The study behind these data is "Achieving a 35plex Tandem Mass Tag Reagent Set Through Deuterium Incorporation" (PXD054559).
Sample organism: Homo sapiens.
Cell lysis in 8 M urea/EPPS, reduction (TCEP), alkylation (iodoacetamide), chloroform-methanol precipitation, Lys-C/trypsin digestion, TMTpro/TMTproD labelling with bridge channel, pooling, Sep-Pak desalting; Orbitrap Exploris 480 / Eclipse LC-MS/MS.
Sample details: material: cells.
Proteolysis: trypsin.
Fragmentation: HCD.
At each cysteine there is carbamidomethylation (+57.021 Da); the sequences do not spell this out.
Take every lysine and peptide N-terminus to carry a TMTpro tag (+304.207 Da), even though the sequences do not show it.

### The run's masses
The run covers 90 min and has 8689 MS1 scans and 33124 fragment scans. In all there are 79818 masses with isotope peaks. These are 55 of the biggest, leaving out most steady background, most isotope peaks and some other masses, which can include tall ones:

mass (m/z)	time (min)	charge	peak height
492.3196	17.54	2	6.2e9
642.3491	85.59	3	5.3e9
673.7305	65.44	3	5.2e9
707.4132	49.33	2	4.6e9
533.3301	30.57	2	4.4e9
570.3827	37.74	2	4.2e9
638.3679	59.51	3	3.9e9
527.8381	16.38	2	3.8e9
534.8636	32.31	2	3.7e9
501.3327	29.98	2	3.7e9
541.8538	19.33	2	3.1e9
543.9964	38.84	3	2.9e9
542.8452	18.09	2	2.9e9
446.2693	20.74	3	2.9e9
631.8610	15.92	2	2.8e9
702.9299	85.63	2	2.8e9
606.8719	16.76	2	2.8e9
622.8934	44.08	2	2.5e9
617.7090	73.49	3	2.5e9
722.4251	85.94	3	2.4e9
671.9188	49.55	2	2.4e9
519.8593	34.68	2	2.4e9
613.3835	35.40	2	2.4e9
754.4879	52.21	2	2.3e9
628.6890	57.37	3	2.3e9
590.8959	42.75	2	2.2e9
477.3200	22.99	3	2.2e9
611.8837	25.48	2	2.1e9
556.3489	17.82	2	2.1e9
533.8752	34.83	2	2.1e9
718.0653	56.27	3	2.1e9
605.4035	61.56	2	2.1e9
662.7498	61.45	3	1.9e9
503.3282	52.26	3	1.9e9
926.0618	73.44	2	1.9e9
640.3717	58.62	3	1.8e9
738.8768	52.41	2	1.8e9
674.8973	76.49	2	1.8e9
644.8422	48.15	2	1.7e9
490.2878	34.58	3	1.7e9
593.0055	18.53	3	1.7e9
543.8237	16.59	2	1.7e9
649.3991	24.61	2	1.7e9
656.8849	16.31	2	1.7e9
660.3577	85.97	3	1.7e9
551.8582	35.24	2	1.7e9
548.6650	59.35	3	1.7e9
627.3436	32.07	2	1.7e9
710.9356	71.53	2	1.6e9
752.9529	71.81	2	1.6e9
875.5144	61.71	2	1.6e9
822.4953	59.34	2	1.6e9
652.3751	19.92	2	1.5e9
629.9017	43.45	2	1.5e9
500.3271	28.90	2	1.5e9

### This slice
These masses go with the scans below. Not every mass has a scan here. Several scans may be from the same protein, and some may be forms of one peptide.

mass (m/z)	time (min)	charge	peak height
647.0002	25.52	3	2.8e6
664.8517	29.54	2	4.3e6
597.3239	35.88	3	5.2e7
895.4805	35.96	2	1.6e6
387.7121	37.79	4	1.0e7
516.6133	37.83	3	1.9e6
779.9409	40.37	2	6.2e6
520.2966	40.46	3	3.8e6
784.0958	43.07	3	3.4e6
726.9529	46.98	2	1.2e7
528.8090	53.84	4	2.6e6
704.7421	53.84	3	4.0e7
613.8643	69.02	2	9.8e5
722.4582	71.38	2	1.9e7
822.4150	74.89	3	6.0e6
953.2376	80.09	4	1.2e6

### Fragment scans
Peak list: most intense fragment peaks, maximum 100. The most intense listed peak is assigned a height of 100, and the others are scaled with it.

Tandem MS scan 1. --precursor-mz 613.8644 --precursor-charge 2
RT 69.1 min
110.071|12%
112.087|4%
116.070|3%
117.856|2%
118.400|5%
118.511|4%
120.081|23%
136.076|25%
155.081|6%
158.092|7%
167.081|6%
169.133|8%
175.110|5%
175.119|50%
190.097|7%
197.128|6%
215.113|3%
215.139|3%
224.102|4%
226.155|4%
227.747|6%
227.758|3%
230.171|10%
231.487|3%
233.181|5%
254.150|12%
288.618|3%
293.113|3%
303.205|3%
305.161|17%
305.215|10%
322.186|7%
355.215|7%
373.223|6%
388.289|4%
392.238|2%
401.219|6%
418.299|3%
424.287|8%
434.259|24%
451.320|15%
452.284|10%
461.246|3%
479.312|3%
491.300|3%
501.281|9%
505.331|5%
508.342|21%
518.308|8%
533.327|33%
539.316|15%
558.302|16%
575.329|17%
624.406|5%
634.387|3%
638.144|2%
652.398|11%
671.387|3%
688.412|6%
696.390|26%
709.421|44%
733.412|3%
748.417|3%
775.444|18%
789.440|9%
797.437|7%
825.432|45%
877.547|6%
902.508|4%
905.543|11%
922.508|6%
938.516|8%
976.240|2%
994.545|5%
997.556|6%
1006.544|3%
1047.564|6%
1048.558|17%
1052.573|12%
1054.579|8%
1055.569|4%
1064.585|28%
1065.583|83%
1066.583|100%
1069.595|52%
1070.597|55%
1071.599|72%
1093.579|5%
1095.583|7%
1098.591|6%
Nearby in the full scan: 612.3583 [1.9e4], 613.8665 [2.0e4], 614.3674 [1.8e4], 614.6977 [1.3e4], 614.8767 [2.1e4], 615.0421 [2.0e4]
Rank 1: FSIGPVFR [secure, 99%]
From: Aspartate--tRNA ligase, cytoplasmic (DARS1, P14868)
Matched peaks: 175.119 [y1 +R] | 322.186 [y2 +F] | 518.308 [y4 +PV] | 575.329 [y5 +G] | 688.412 [y6 +I] | 775.444 [y7 +S] | 452.284 [b1 +F] | 539.316 [b2 +S] | 652.398 [b3 +I] | 709.421 [b4 +G] | 905.543 [b6 +PV] | 158.092 [y1-NH3] | 305.161 [y2-NH3] | 501.281 [y4-NH3] | 558.302 [y5-NH3] | 671.387 [y6-NH3] | 634.387 [b3-H2O] | 424.287 [a1] | 624.406 [a3] | 877.547 [a6] | 254.150 [int(GPV)] | 401.219 [int(GPVF)] | 112.087 [immonium R-NH3] | 120.081 [immonium F] | 305.215 [whole tag]

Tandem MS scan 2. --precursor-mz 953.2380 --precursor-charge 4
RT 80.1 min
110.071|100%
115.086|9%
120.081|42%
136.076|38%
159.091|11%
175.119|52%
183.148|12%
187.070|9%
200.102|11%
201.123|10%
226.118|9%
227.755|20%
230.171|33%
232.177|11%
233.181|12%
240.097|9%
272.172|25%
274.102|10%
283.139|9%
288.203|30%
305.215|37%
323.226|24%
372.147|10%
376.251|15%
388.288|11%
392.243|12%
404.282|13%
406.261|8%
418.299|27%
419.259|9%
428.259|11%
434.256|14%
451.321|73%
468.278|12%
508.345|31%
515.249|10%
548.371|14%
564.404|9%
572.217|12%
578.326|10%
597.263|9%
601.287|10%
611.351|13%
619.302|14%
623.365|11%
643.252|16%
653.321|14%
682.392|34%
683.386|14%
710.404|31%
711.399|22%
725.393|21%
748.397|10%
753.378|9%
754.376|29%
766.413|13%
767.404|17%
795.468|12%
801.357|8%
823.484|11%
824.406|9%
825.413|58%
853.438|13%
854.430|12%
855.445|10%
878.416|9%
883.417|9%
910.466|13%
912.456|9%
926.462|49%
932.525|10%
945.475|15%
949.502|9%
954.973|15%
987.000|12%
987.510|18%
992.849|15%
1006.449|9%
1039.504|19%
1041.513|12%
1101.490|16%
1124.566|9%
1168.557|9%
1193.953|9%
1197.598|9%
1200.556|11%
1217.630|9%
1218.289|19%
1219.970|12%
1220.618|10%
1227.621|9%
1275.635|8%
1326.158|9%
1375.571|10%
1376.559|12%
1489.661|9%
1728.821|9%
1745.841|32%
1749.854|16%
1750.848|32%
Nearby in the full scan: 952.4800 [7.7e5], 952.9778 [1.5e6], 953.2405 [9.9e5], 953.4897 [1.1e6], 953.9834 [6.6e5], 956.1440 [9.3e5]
Rank 1: TCSLSGEQQDVSIDLTPLAQSGGSSYISDGK selected as M+1 [favoured, 80%]; TCSLSGEQ[Deamidated]QDVSIDLTPLAQSGGSSYISDGK [outside chance, 5%]
From: Cation-independent mannose-6-phosphate receptor (IGF2R, P11717)
Matched peaks under the best match: 451.321 [y1 +K] | 508.345 [y2 +G] | 623.365 [y3 +D] | 710.404 [y4 +S] | 823.484 [y5 +I] | 1217.630 [y9] | 406.261 [b1 +T] | 653.321 [b3 +CS] | 766.413 [b4 +L] | 853.438 [b5 +S] | 910.466 [b6 +G] | 1039.504 [b7 +E] | 748.397 [b4-H2O] | 136.076 [immonium Y] | 305.215 [whole tag]

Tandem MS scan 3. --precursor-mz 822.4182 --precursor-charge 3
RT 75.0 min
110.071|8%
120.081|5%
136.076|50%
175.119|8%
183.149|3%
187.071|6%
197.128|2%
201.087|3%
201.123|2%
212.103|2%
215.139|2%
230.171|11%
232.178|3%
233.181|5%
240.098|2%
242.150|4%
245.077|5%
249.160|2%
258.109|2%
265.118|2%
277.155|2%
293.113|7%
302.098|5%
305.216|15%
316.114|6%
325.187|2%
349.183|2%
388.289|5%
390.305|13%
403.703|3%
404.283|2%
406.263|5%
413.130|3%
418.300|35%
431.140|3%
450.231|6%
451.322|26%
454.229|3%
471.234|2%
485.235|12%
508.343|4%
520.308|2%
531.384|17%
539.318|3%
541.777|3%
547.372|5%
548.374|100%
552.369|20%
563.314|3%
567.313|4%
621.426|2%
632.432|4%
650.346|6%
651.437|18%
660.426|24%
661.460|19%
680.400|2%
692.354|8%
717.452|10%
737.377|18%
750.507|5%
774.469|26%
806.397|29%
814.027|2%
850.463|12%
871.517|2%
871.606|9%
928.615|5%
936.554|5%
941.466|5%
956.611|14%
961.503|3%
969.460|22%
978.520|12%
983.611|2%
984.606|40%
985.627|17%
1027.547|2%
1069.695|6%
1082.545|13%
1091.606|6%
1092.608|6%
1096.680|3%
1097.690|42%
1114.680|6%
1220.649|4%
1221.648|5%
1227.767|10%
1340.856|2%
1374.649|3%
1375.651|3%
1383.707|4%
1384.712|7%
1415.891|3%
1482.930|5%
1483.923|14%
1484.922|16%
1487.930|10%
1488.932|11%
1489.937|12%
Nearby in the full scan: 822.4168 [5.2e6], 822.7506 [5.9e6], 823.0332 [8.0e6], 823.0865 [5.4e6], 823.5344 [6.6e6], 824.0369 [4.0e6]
Rank 1: TNGDNYLYEIQLSSITSSR [secure, 99%]
From: Cation-independent mannose-6-phosphate receptor (IGF2R, P11717)
Matched peaks: 175.119 [y1 +R] | 349.183 [y3 +SS] | 450.231 [y4 +T] | 563.314 [y5 +I] | 650.346 [y6 +S] | 737.377 [y7 +S] | 850.463 [y8 +L] | 978.520 [y9 +Q] | 1091.606 [y10 +I] | 1220.649 [y11 +E] | 1383.707 [y12 +Y] | 406.263 [b1 +T] | 520.308 [b2 +N] | 692.354 [b4 +GD] | 806.397 [b5 +N] | 969.460 [b6 +Y] | 1082.545 [b7 +L] | 1374.649 [b9 +YE] | 961.503 [y9-NH3] | 941.466 [a6] | 136.076 [immonium Y] | 305.216 [whole tag] | 1092.608 [y10 iso1] | 1221.648 [y11 iso1] | 1375.651 [b9 iso1] | 1384.712 [y12 iso1]

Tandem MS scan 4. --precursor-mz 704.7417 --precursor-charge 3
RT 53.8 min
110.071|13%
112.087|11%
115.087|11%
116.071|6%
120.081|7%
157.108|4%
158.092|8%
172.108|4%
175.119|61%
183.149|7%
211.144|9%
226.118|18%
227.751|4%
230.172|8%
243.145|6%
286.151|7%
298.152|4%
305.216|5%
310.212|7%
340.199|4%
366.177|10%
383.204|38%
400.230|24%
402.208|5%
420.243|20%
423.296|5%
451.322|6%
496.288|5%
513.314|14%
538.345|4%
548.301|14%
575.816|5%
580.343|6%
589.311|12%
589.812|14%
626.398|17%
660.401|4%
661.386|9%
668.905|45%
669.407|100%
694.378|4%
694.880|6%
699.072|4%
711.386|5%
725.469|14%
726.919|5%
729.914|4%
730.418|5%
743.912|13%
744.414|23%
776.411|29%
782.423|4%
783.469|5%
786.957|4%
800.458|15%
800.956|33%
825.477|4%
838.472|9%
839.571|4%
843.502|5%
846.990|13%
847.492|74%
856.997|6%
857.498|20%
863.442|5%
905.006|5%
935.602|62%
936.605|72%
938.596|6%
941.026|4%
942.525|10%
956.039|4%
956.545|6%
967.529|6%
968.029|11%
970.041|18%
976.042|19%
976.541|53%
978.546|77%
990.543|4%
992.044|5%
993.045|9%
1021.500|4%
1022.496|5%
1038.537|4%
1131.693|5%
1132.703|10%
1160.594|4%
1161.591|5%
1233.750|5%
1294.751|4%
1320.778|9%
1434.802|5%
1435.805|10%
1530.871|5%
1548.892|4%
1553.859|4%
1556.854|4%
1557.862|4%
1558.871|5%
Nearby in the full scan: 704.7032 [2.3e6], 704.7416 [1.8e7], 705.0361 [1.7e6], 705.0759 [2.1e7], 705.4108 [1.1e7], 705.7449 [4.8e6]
Rank 1: DQLDSTGRPLVILPQR [secure, 99%]
From: Transcription termination factor 2 (TTF2, Q9UNY4)
Matched peaks: 175.119 [y1 +R] | 400.230 [y3 +PQ] | 513.314 [y4 +L] | 626.398 [y5 +I] | 725.469 [y6 +V] | 935.602 [y8 +PL] | 668.905 [y12++] | 846.990 [y15++ +QLD] | 420.243 [b1 +D] | 548.301 [b2 +Q] | 661.386 [b3 +L] | 776.411 [b4 +D] | 863.442 [b5 +S] | 589.311 [b8++ +TGR] | 694.378 [b10++ +PL] | 743.912 [b11++ +V] | 800.458 [b12++ +I] | 856.997 [b13++ +L] | 157.108 [y1-H2O] | 158.092 [y1-NH3] | 286.151 [y2-NH3] | 383.204 [y3-NH3] | 496.288 [y4-NH3] | 1131.693 [y10-NH3] | 1434.802 [y13-NH3] | 838.472 [y15-NH3++] | 1160.594 [b8-NH3] | 699.072 [prec-NH3+++] | 310.212 [int(PLV)] | 402.208 [int(STGR)] | 423.296 [int(PLVI)] | 112.087 [immonium R-NH3] | 305.216 [whole tag] | 589.812 [b8++ iso1] | 694.880 [b10++ iso1] | 744.414 [b11++ iso1] | 936.605 [y8 iso1] | 1161.591 [b8-NH3 iso1]

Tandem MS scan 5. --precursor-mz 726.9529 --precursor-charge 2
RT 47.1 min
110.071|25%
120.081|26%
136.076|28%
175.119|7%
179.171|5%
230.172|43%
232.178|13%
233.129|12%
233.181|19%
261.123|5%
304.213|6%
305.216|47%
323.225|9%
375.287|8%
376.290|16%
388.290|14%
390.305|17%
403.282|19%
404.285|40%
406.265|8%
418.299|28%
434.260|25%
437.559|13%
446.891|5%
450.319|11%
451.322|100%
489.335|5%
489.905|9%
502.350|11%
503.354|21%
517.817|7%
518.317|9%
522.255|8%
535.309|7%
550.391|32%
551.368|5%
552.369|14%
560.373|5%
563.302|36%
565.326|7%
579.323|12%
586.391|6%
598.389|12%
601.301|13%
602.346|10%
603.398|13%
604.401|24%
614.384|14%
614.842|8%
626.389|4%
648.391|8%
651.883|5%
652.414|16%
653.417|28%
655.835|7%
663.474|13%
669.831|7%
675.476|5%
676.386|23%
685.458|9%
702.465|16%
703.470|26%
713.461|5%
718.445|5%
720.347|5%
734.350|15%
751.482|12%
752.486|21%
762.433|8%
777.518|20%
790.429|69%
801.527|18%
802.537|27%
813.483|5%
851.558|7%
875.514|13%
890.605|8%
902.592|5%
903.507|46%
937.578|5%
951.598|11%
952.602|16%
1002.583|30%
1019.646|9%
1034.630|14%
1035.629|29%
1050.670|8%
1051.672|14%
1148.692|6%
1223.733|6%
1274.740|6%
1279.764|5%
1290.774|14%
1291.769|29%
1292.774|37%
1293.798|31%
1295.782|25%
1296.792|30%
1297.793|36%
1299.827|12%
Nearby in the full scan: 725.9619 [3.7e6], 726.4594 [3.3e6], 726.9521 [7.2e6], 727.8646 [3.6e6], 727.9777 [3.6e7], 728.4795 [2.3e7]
Rank 1: EELNIVK [secure, 99%]
From: Eukaryotic translation initiation factor 2D (EIF2D, P41214)
Matched peaks: 451.322 [y1 +K] | 550.391 [y2 +V] | 663.474 [y3 +I] | 777.518 [y4 +N] | 890.605 [y5 +L] | 1019.646 [y6 +E] | 434.260 [b1 +E] | 563.302 [b2 +E] | 676.386 [b3 +L] | 790.429 [b4 +N] | 903.507 [b5 +I] | 1002.583 [b6 +V] | 406.265 [a1] | 535.309 [a2] | 648.391 [a3] | 762.433 [a4] | 875.514 [a5] | 718.445 [prec-NH3++] | 305.216 [whole tag]

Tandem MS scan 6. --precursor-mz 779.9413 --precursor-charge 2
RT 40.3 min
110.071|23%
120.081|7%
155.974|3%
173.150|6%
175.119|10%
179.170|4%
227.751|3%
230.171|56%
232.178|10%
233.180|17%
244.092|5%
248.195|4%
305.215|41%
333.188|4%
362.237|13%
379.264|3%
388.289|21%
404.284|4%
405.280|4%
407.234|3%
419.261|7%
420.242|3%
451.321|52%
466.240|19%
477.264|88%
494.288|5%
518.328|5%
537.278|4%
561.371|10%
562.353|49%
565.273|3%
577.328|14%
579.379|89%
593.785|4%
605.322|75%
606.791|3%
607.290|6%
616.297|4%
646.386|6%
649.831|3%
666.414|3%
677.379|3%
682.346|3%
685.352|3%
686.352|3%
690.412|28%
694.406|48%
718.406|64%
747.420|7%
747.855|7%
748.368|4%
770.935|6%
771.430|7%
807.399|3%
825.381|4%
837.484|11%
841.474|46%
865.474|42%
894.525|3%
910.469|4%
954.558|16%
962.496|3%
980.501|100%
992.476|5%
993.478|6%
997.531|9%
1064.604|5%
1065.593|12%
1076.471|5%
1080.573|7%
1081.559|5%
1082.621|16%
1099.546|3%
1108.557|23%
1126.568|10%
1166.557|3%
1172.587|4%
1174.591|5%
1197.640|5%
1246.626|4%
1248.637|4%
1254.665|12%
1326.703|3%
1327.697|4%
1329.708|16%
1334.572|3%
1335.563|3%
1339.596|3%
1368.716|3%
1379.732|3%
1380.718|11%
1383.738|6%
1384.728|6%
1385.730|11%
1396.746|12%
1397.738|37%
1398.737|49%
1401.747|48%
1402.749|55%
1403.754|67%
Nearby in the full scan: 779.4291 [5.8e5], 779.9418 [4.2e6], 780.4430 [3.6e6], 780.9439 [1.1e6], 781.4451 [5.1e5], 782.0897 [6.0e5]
Rank 1: GDQLFDQK [secure, 99%]
From: Transcription termination factor 2 (TTF2, Q9UNY4)
Matched peaks: 451.321 [y1 +K] | 579.379 [y2 +Q] | 694.406 [y3 +D] | 841.474 [y4 +F] | 954.558 [y5 +L] | 1082.621 [y6 +Q] | 1197.640 [y7 +D] | 362.237 [b1 +G] | 477.264 [b2 +D] | 605.322 [b3 +Q] | 718.406 [b4 +L] | 865.474 [b5 +F] | 980.501 [b6 +D] | 1108.557 [b7 +Q] | 561.371 [y2-H2O] | 562.353 [y2-NH3] | 677.379 [y3-NH3] | 1064.604 [y6-H2O] | 1065.593 [y6-NH3] | 962.496 [b6-H2O] | 577.328 [a3] | 690.412 [a4] | 837.484 [a5] | 770.935 [prec-H2O++] | 771.430 [prec-NH3++] | 244.092 [int(DQ)] | 120.081 [immonium F] | 305.215 [whole tag]

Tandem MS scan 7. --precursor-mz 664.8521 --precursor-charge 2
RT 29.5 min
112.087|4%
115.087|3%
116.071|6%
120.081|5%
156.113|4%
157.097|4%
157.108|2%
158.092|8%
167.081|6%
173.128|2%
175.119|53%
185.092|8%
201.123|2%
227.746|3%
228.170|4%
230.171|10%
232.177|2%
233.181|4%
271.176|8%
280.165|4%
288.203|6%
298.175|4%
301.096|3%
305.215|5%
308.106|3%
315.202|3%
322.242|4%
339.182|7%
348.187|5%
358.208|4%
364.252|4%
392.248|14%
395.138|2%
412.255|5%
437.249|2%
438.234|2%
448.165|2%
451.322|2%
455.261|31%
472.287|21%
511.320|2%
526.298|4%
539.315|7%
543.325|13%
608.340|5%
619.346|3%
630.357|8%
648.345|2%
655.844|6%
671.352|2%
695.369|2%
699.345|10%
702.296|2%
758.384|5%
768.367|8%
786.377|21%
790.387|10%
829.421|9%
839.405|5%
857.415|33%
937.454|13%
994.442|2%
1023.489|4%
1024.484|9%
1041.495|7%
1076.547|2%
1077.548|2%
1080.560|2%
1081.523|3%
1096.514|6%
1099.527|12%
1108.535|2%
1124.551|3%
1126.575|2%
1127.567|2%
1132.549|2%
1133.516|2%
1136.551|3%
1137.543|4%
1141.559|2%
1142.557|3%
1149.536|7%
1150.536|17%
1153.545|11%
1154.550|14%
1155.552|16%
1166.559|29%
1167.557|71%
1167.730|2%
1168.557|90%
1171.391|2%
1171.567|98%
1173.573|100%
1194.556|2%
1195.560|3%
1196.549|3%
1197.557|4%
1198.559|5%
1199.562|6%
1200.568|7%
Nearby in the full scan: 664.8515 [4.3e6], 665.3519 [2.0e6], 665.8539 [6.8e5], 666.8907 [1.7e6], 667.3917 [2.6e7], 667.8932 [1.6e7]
Rank 1: SFCSAPSLR [secure, 99%]
From: Zinc finger protein 687 (ZNF687, Q8N1G0)
Matched peaks: 175.119 [y1 +R] | 288.203 [y2 +L] | 472.287 [y4 +PS] | 543.325 [y5 +A] | 630.357 [y6 +S] | 790.387 [y7 +C] | 937.454 [y8 +F] | 392.248 [b1 +S] | 539.315 [b2 +F] | 699.345 [b3 +C] | 786.377 [b4 +S] | 857.415 [b5 +A] | 1041.495 [b7 +PS] | 157.108 [y1-H2O] | 158.092 [y1-NH3] | 271.176 [y2-NH3] | 358.208 [y3-NH3] | 455.261 [y4-NH3] | 526.298 [y5-NH3] | 768.367 [b4-H2O] | 839.405 [b5-H2O] | 1023.489 [b7-H2O] | 364.252 [a1] | 511.320 [a2] | 671.352 [a3] | 758.384 [a4] | 829.421 [a5] | 655.844 [prec-H2O++] | 280.165 [int(PSL-H2O)] | 298.175 [int(PSL)] | 395.138 [int(FCS)] | 112.087 [immonium R-NH3] | 120.081 [immonium F] | 305.215 [whole tag]

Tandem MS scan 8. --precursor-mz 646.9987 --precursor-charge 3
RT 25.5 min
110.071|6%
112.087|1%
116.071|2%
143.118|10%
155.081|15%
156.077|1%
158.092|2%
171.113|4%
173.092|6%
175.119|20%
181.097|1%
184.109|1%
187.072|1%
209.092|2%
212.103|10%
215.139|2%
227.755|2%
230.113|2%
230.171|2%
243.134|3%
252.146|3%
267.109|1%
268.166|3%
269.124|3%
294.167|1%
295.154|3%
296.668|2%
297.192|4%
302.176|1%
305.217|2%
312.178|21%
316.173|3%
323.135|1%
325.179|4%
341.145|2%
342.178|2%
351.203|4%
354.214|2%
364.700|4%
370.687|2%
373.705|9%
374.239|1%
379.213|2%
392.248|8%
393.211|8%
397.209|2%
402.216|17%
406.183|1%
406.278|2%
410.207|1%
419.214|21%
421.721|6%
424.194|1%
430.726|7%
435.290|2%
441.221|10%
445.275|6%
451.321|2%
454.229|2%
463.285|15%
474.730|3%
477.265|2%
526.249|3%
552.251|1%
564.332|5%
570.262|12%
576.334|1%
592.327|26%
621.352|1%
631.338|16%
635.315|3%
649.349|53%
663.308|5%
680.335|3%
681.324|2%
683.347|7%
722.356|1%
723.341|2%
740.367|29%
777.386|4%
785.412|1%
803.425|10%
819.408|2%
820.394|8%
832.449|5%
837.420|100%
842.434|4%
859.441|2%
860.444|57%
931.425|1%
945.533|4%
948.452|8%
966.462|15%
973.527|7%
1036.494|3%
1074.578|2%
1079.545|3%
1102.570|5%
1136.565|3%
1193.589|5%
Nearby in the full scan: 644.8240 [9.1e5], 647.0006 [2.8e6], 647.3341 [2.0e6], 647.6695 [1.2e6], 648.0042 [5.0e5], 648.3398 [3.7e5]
Rank 1: SAEGPGGLEPGLEEHR [secure, 99%]
From: Protein FAM171A2 (FAM171A2, A8MVW0)
Matched peaks: 175.119 [y1 +R] | 312.178 [y2 +H] | 441.221 [y3 +E] | 570.262 [y4 +E] | 683.347 [y5 +L] | 342.178 [y5++] | 740.367 [y6 +G] | 370.687 [y6++] | 837.420 [y7 +P] | 419.214 [y7++] | 966.462 [y8 +E] | 1079.545 [y9 +L] | 1136.565 [y10 +G] | 1193.589 [y11 +G] | 392.248 [b1 +S] | 463.285 [b2 +A] | 592.327 [b3 +E] | 649.349 [b4 +G] | 803.425 [b6 +PG] | 860.444 [b7 +G] | 973.527 [b8 +L] | 1102.570 [b9 +E] | 158.092 [y1-NH3] | 294.167 [y2-H2O] | 295.154 [y2-NH3] | 424.194 [y3-NH3] | 552.251 [y4-H2O] | 722.356 [y6-H2O] | 723.341 [y6-NH3] | 819.408 [y7-H2O] | 820.394 [y7-NH3] | 410.207 [y7-H2O++] | 948.452 [y8-H2O] | 474.730 [y8-H2O++] | 445.275 [b2-H2O] | 631.338 [b4-H2O] | 785.412 [b6-H2O] | 842.434 [b7-H2O] | 435.290 [a2] | 564.332 [a3] | 621.352 [a4] | 832.449 [a7] | 945.533 [a8] | 1074.578 [a9] | 143.118 [int(GL-CO)] | 155.081 [int(GP)] | 171.113 [int(GL)] | 187.072 [int(EG)] | 212.103 [int(GPG)] | 215.139 [int(LE-CO)] | 243.134 [int(LE)] | 267.109 [int(EH)] | 268.166 [int(PGL)] | 269.124 [int(GPGG)] | 341.145 [int(EGPG)] | 397.209 [int(GLEP)] | 454.229 [int(PGGLE)] | 526.249 [int(PGLEE)] | 663.308 [int(PGLEEH)] | 110.071 [immonium H] | 112.087 [immonium R-NH3] | 305.217 [whole tag]

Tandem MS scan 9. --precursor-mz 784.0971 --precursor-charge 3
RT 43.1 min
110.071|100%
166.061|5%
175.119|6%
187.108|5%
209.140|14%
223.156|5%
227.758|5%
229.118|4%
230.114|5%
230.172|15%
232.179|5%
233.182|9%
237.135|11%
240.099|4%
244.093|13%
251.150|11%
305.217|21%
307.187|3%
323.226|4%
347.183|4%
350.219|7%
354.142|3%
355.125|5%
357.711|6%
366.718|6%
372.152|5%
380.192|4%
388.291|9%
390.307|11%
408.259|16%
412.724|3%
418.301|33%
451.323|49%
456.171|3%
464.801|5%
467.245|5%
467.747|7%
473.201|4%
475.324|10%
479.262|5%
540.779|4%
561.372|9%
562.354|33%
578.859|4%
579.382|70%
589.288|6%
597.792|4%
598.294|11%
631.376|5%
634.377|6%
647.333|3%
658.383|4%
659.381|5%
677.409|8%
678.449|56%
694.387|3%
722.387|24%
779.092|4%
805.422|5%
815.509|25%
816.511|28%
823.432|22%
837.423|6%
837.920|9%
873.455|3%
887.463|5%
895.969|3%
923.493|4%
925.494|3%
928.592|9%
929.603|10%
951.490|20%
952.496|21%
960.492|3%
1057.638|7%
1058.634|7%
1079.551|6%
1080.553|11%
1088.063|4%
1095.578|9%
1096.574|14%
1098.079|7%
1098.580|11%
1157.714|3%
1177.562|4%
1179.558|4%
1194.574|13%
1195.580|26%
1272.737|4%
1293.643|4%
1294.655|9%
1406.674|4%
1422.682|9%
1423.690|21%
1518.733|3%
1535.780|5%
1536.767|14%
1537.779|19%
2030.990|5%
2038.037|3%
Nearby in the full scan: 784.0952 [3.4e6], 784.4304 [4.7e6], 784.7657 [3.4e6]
Rank 1: IGSCTQQDVELHVQK [secure, 99%]
From: Aspartate--tRNA ligase, cytoplasmic (DARS1, P14868)
Matched peaks: 451.323 [y1 +K] | 579.382 [y2 +Q] | 678.449 [y3 +V] | 815.509 [y4 +H] | 408.259 [y4++] | 928.592 [y5 +L] | 464.801 [y5++] | 1057.638 [y6 +E] | 578.859 [y7++ +V] | 418.301 [b1 +I] | 475.324 [b2 +G] | 562.354 [b3 +S] | 722.387 [b4 +C] | 823.432 [b5 +T] | 951.490 [b6 +Q] | 1079.551 [b7 +Q] | 1194.574 [b8 +D] | 1293.643 [b9 +V] | 1422.682 [b10 +E] | 1535.780 [b11 +L] | 561.372 [y2-H2O] | 805.422 [b5-H2O] | 1177.562 [b8-NH3] | 390.307 [a1] | 694.387 [a4] | 923.493 [a6] | 209.140 [int(HV-CO)] | 223.156 [int(LH-CO)] | 229.118 [int(VE)] | 230.114 [int(TQ)] | 237.135 [int(HV)] | 244.093 [int(QD)] | 251.150 [int(LH)] | 350.219 [int(LHV)] | 372.152 [int(QQD)] | 380.192 [int(ELH)] | 473.201 [int(TQQD)] | 479.262 [int(VELH)] | 110.071 [immonium H] | 305.217 [whole tag] | 929.603 [y5 iso1] | 952.496 [b6 iso1] | 1058.634 [y6 iso1]

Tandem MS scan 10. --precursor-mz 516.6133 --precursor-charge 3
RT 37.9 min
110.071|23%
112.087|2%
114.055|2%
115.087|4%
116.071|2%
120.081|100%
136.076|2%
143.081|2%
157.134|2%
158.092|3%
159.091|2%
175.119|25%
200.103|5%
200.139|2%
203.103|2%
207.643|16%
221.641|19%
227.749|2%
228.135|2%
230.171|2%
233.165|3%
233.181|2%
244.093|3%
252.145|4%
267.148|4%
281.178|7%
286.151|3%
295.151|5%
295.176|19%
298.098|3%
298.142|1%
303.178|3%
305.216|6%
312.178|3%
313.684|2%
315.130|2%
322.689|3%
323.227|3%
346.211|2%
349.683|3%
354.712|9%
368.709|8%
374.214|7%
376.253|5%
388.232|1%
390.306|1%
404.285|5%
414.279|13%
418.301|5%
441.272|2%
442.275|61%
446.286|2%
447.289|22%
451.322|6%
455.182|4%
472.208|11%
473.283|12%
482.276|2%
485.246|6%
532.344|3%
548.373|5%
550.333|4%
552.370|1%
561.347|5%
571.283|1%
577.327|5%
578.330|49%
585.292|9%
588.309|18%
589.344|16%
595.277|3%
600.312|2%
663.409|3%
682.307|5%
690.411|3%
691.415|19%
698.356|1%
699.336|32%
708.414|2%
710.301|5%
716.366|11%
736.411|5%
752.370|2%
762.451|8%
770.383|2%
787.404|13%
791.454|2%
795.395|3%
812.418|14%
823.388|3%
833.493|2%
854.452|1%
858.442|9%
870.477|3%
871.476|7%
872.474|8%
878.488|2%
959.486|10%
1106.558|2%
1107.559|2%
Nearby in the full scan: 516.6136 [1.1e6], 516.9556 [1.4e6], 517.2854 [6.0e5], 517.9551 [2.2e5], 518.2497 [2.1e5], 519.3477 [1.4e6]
Rank 1: HFFINICHR [secure, 99%]
From: Cation-independent mannose-6-phosphate receptor (IGF2R, P11717)
Matched peaks: 175.119 [y1 +R] | 312.178 [y2 +H] | 472.208 [y3 +C] | 585.292 [y4 +I] | 699.336 [y5 +N] | 812.418 [y6 +I] | 959.486 [y7 +F] | 1106.558 [y8 +F] | 442.275 [b1 +H] | 221.641 [b1++] | 589.344 [b2 +F] | 295.176 [b2++] | 736.411 [b3 +F] | 368.709 [b3++] | 482.276 [b5++ +IN] | 158.092 [y1-NH3] | 295.151 [y2-NH3] | 455.182 [y3-NH3] | 682.307 [y5-NH3] | 795.395 [y6-NH3] | 414.279 [a1] | 561.347 [a2] | 708.414 [a3] | 200.139 [int(IN-CO)] | 228.135 [int(IN)] | 298.098 [int(CH)] | 110.071 [immonium H] | 112.087 [immonium R-NH3] | 120.081 [immonium F] | 305.216 [whole tag] | 1107.559 [y8 iso1]

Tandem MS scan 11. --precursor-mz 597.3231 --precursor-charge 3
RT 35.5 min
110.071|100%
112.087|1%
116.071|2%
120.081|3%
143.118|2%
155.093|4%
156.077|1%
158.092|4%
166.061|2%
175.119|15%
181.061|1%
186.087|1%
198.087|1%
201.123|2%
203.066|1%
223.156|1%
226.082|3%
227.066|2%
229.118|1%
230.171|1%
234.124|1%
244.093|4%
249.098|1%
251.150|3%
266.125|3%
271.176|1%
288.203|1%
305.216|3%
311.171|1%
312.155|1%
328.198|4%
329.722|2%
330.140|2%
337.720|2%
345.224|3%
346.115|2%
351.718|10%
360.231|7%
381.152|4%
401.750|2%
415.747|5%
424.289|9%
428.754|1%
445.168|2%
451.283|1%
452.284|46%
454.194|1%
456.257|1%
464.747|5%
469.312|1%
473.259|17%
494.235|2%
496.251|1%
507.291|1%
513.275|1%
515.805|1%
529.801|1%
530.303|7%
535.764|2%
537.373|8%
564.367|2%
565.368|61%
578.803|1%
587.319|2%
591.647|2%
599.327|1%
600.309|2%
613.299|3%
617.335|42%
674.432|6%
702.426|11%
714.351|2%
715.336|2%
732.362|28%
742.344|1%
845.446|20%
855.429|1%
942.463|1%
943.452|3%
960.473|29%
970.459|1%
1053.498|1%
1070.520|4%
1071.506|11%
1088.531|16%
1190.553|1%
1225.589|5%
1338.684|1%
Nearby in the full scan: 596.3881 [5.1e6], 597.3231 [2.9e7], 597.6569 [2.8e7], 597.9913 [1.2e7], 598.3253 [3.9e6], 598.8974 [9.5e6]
Rank 1: FLHQDIDSGQGIR [secure, 99%]
From: Cation-independent mannose-6-phosphate receptor (IGF2R, P11717)
Matched peaks: 175.119 [y1 +R] | 288.203 [y2 +I] | 345.224 [y3 +G] | 530.303 [y5 +GQ] | 617.335 [y6 +S] | 732.362 [y7 +D] | 845.446 [y8 +I] | 960.473 [y9 +D] | 1088.531 [y10 +Q] | 1225.589 [y11 +H] | 613.299 [y11++] | 1338.684 [y12 +L] | 452.284 [b1 +F] | 565.368 [b2 +L] | 702.426 [b3 +H] | 351.718 [b3++] | 415.747 [b4++ +Q] | 473.259 [b5++ +D] | 529.801 [b6++ +I] | 587.319 [b7++ +D] | 158.092 [y1-NH3] | 271.176 [y2-NH3] | 328.198 [y3-NH3] | 456.257 [y4-NH3] | 513.275 [y5-NH3] | 599.327 [y6-H2O] | 600.309 [y6-NH3] | 714.351 [y7-H2O] | 715.336 [y7-NH3] | 942.463 [y9-H2O] | 943.452 [y9-NH3] | 1070.520 [y10-H2O] | 1071.506 [y10-NH3] | 535.764 [y10-H2O++] | 464.747 [b5-NH3++] | 578.803 [b7-NH3++] | 424.289 [a1] | 537.373 [a2] | 674.432 [a3] | 591.647 [prec-NH3+++] | 186.087 [int(GQ)] | 201.123 [int(DI-CO)] | 203.066 [int(DS)] | 223.156 [int(LH-CO)] | 229.118 [int(DI)] | 244.093 [int(QD)] | 251.150 [int(LH)] | 266.125 [int(HQ)] | 330.140 [int(SGQG)] | 381.152 [int(HQD)] | 494.235 [int(LHQD)] | 110.071 [immonium H] | 112.087 [immonium R-NH3] | 120.081 [immonium F] | 305.216 [whole tag]

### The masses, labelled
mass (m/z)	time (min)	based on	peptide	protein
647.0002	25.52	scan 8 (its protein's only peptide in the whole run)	SAEGPGGLEPGLEEHR	FAM171A2 (rests on one peptide)
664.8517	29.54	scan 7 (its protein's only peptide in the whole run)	SFCSAPSLR	ZNF687 (rests on one peptide)
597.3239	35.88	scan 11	FLHQDIDSGQGIR	IGF2R
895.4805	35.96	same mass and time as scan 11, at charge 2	FLHQDIDSGQGIR	IGF2R
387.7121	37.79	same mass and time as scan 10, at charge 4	HFFINICHR	IGF2R
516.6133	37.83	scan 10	HFFINICHR	IGF2R
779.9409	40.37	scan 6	GDQLFDQK	TTF2
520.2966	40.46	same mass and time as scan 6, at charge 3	GDQLFDQK	TTF2
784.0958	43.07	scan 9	IGSCTQQDVELHVQK	DARS1
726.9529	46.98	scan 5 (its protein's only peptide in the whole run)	EELNIVK	EIF2D (rests on one peptide)
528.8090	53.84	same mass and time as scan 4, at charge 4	DQLDSTGRPLVILPQR	TTF2
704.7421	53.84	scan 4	DQLDSTGRPLVILPQR	TTF2
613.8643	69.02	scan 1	FSIGPVFR	DARS1
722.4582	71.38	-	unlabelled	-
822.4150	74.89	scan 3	TNGDNYLYEIQLSSITSSR	IGF2R
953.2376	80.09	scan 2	TCSLSGEQQDVSIDLTPLAQSGGSSYISDGK selected as M+1 (uncertain)	IGF2R

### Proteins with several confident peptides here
- Scans 1 and 9: 2 peptides of Aspartate--tRNA ligase, cytoplasmic (DARS1, P14868). These scans cover residues 127-141 and 266-273 of its 501 residues.
- Scans 2, 3, 10 and 11: 4 peptides of Cation-independent mannose-6-phosphate receptor (IGF2R, P11717). These scans cover residues 327-357, 513-521, 1053-1065 and 2166-2184 of its 2491 residues.
- Scans 4 and 6: 2 peptides of Transcription termination factor 2 (TTF2, Q9UNY4). These scans cover residues 159-166 and 823-838 of its 1162 residues.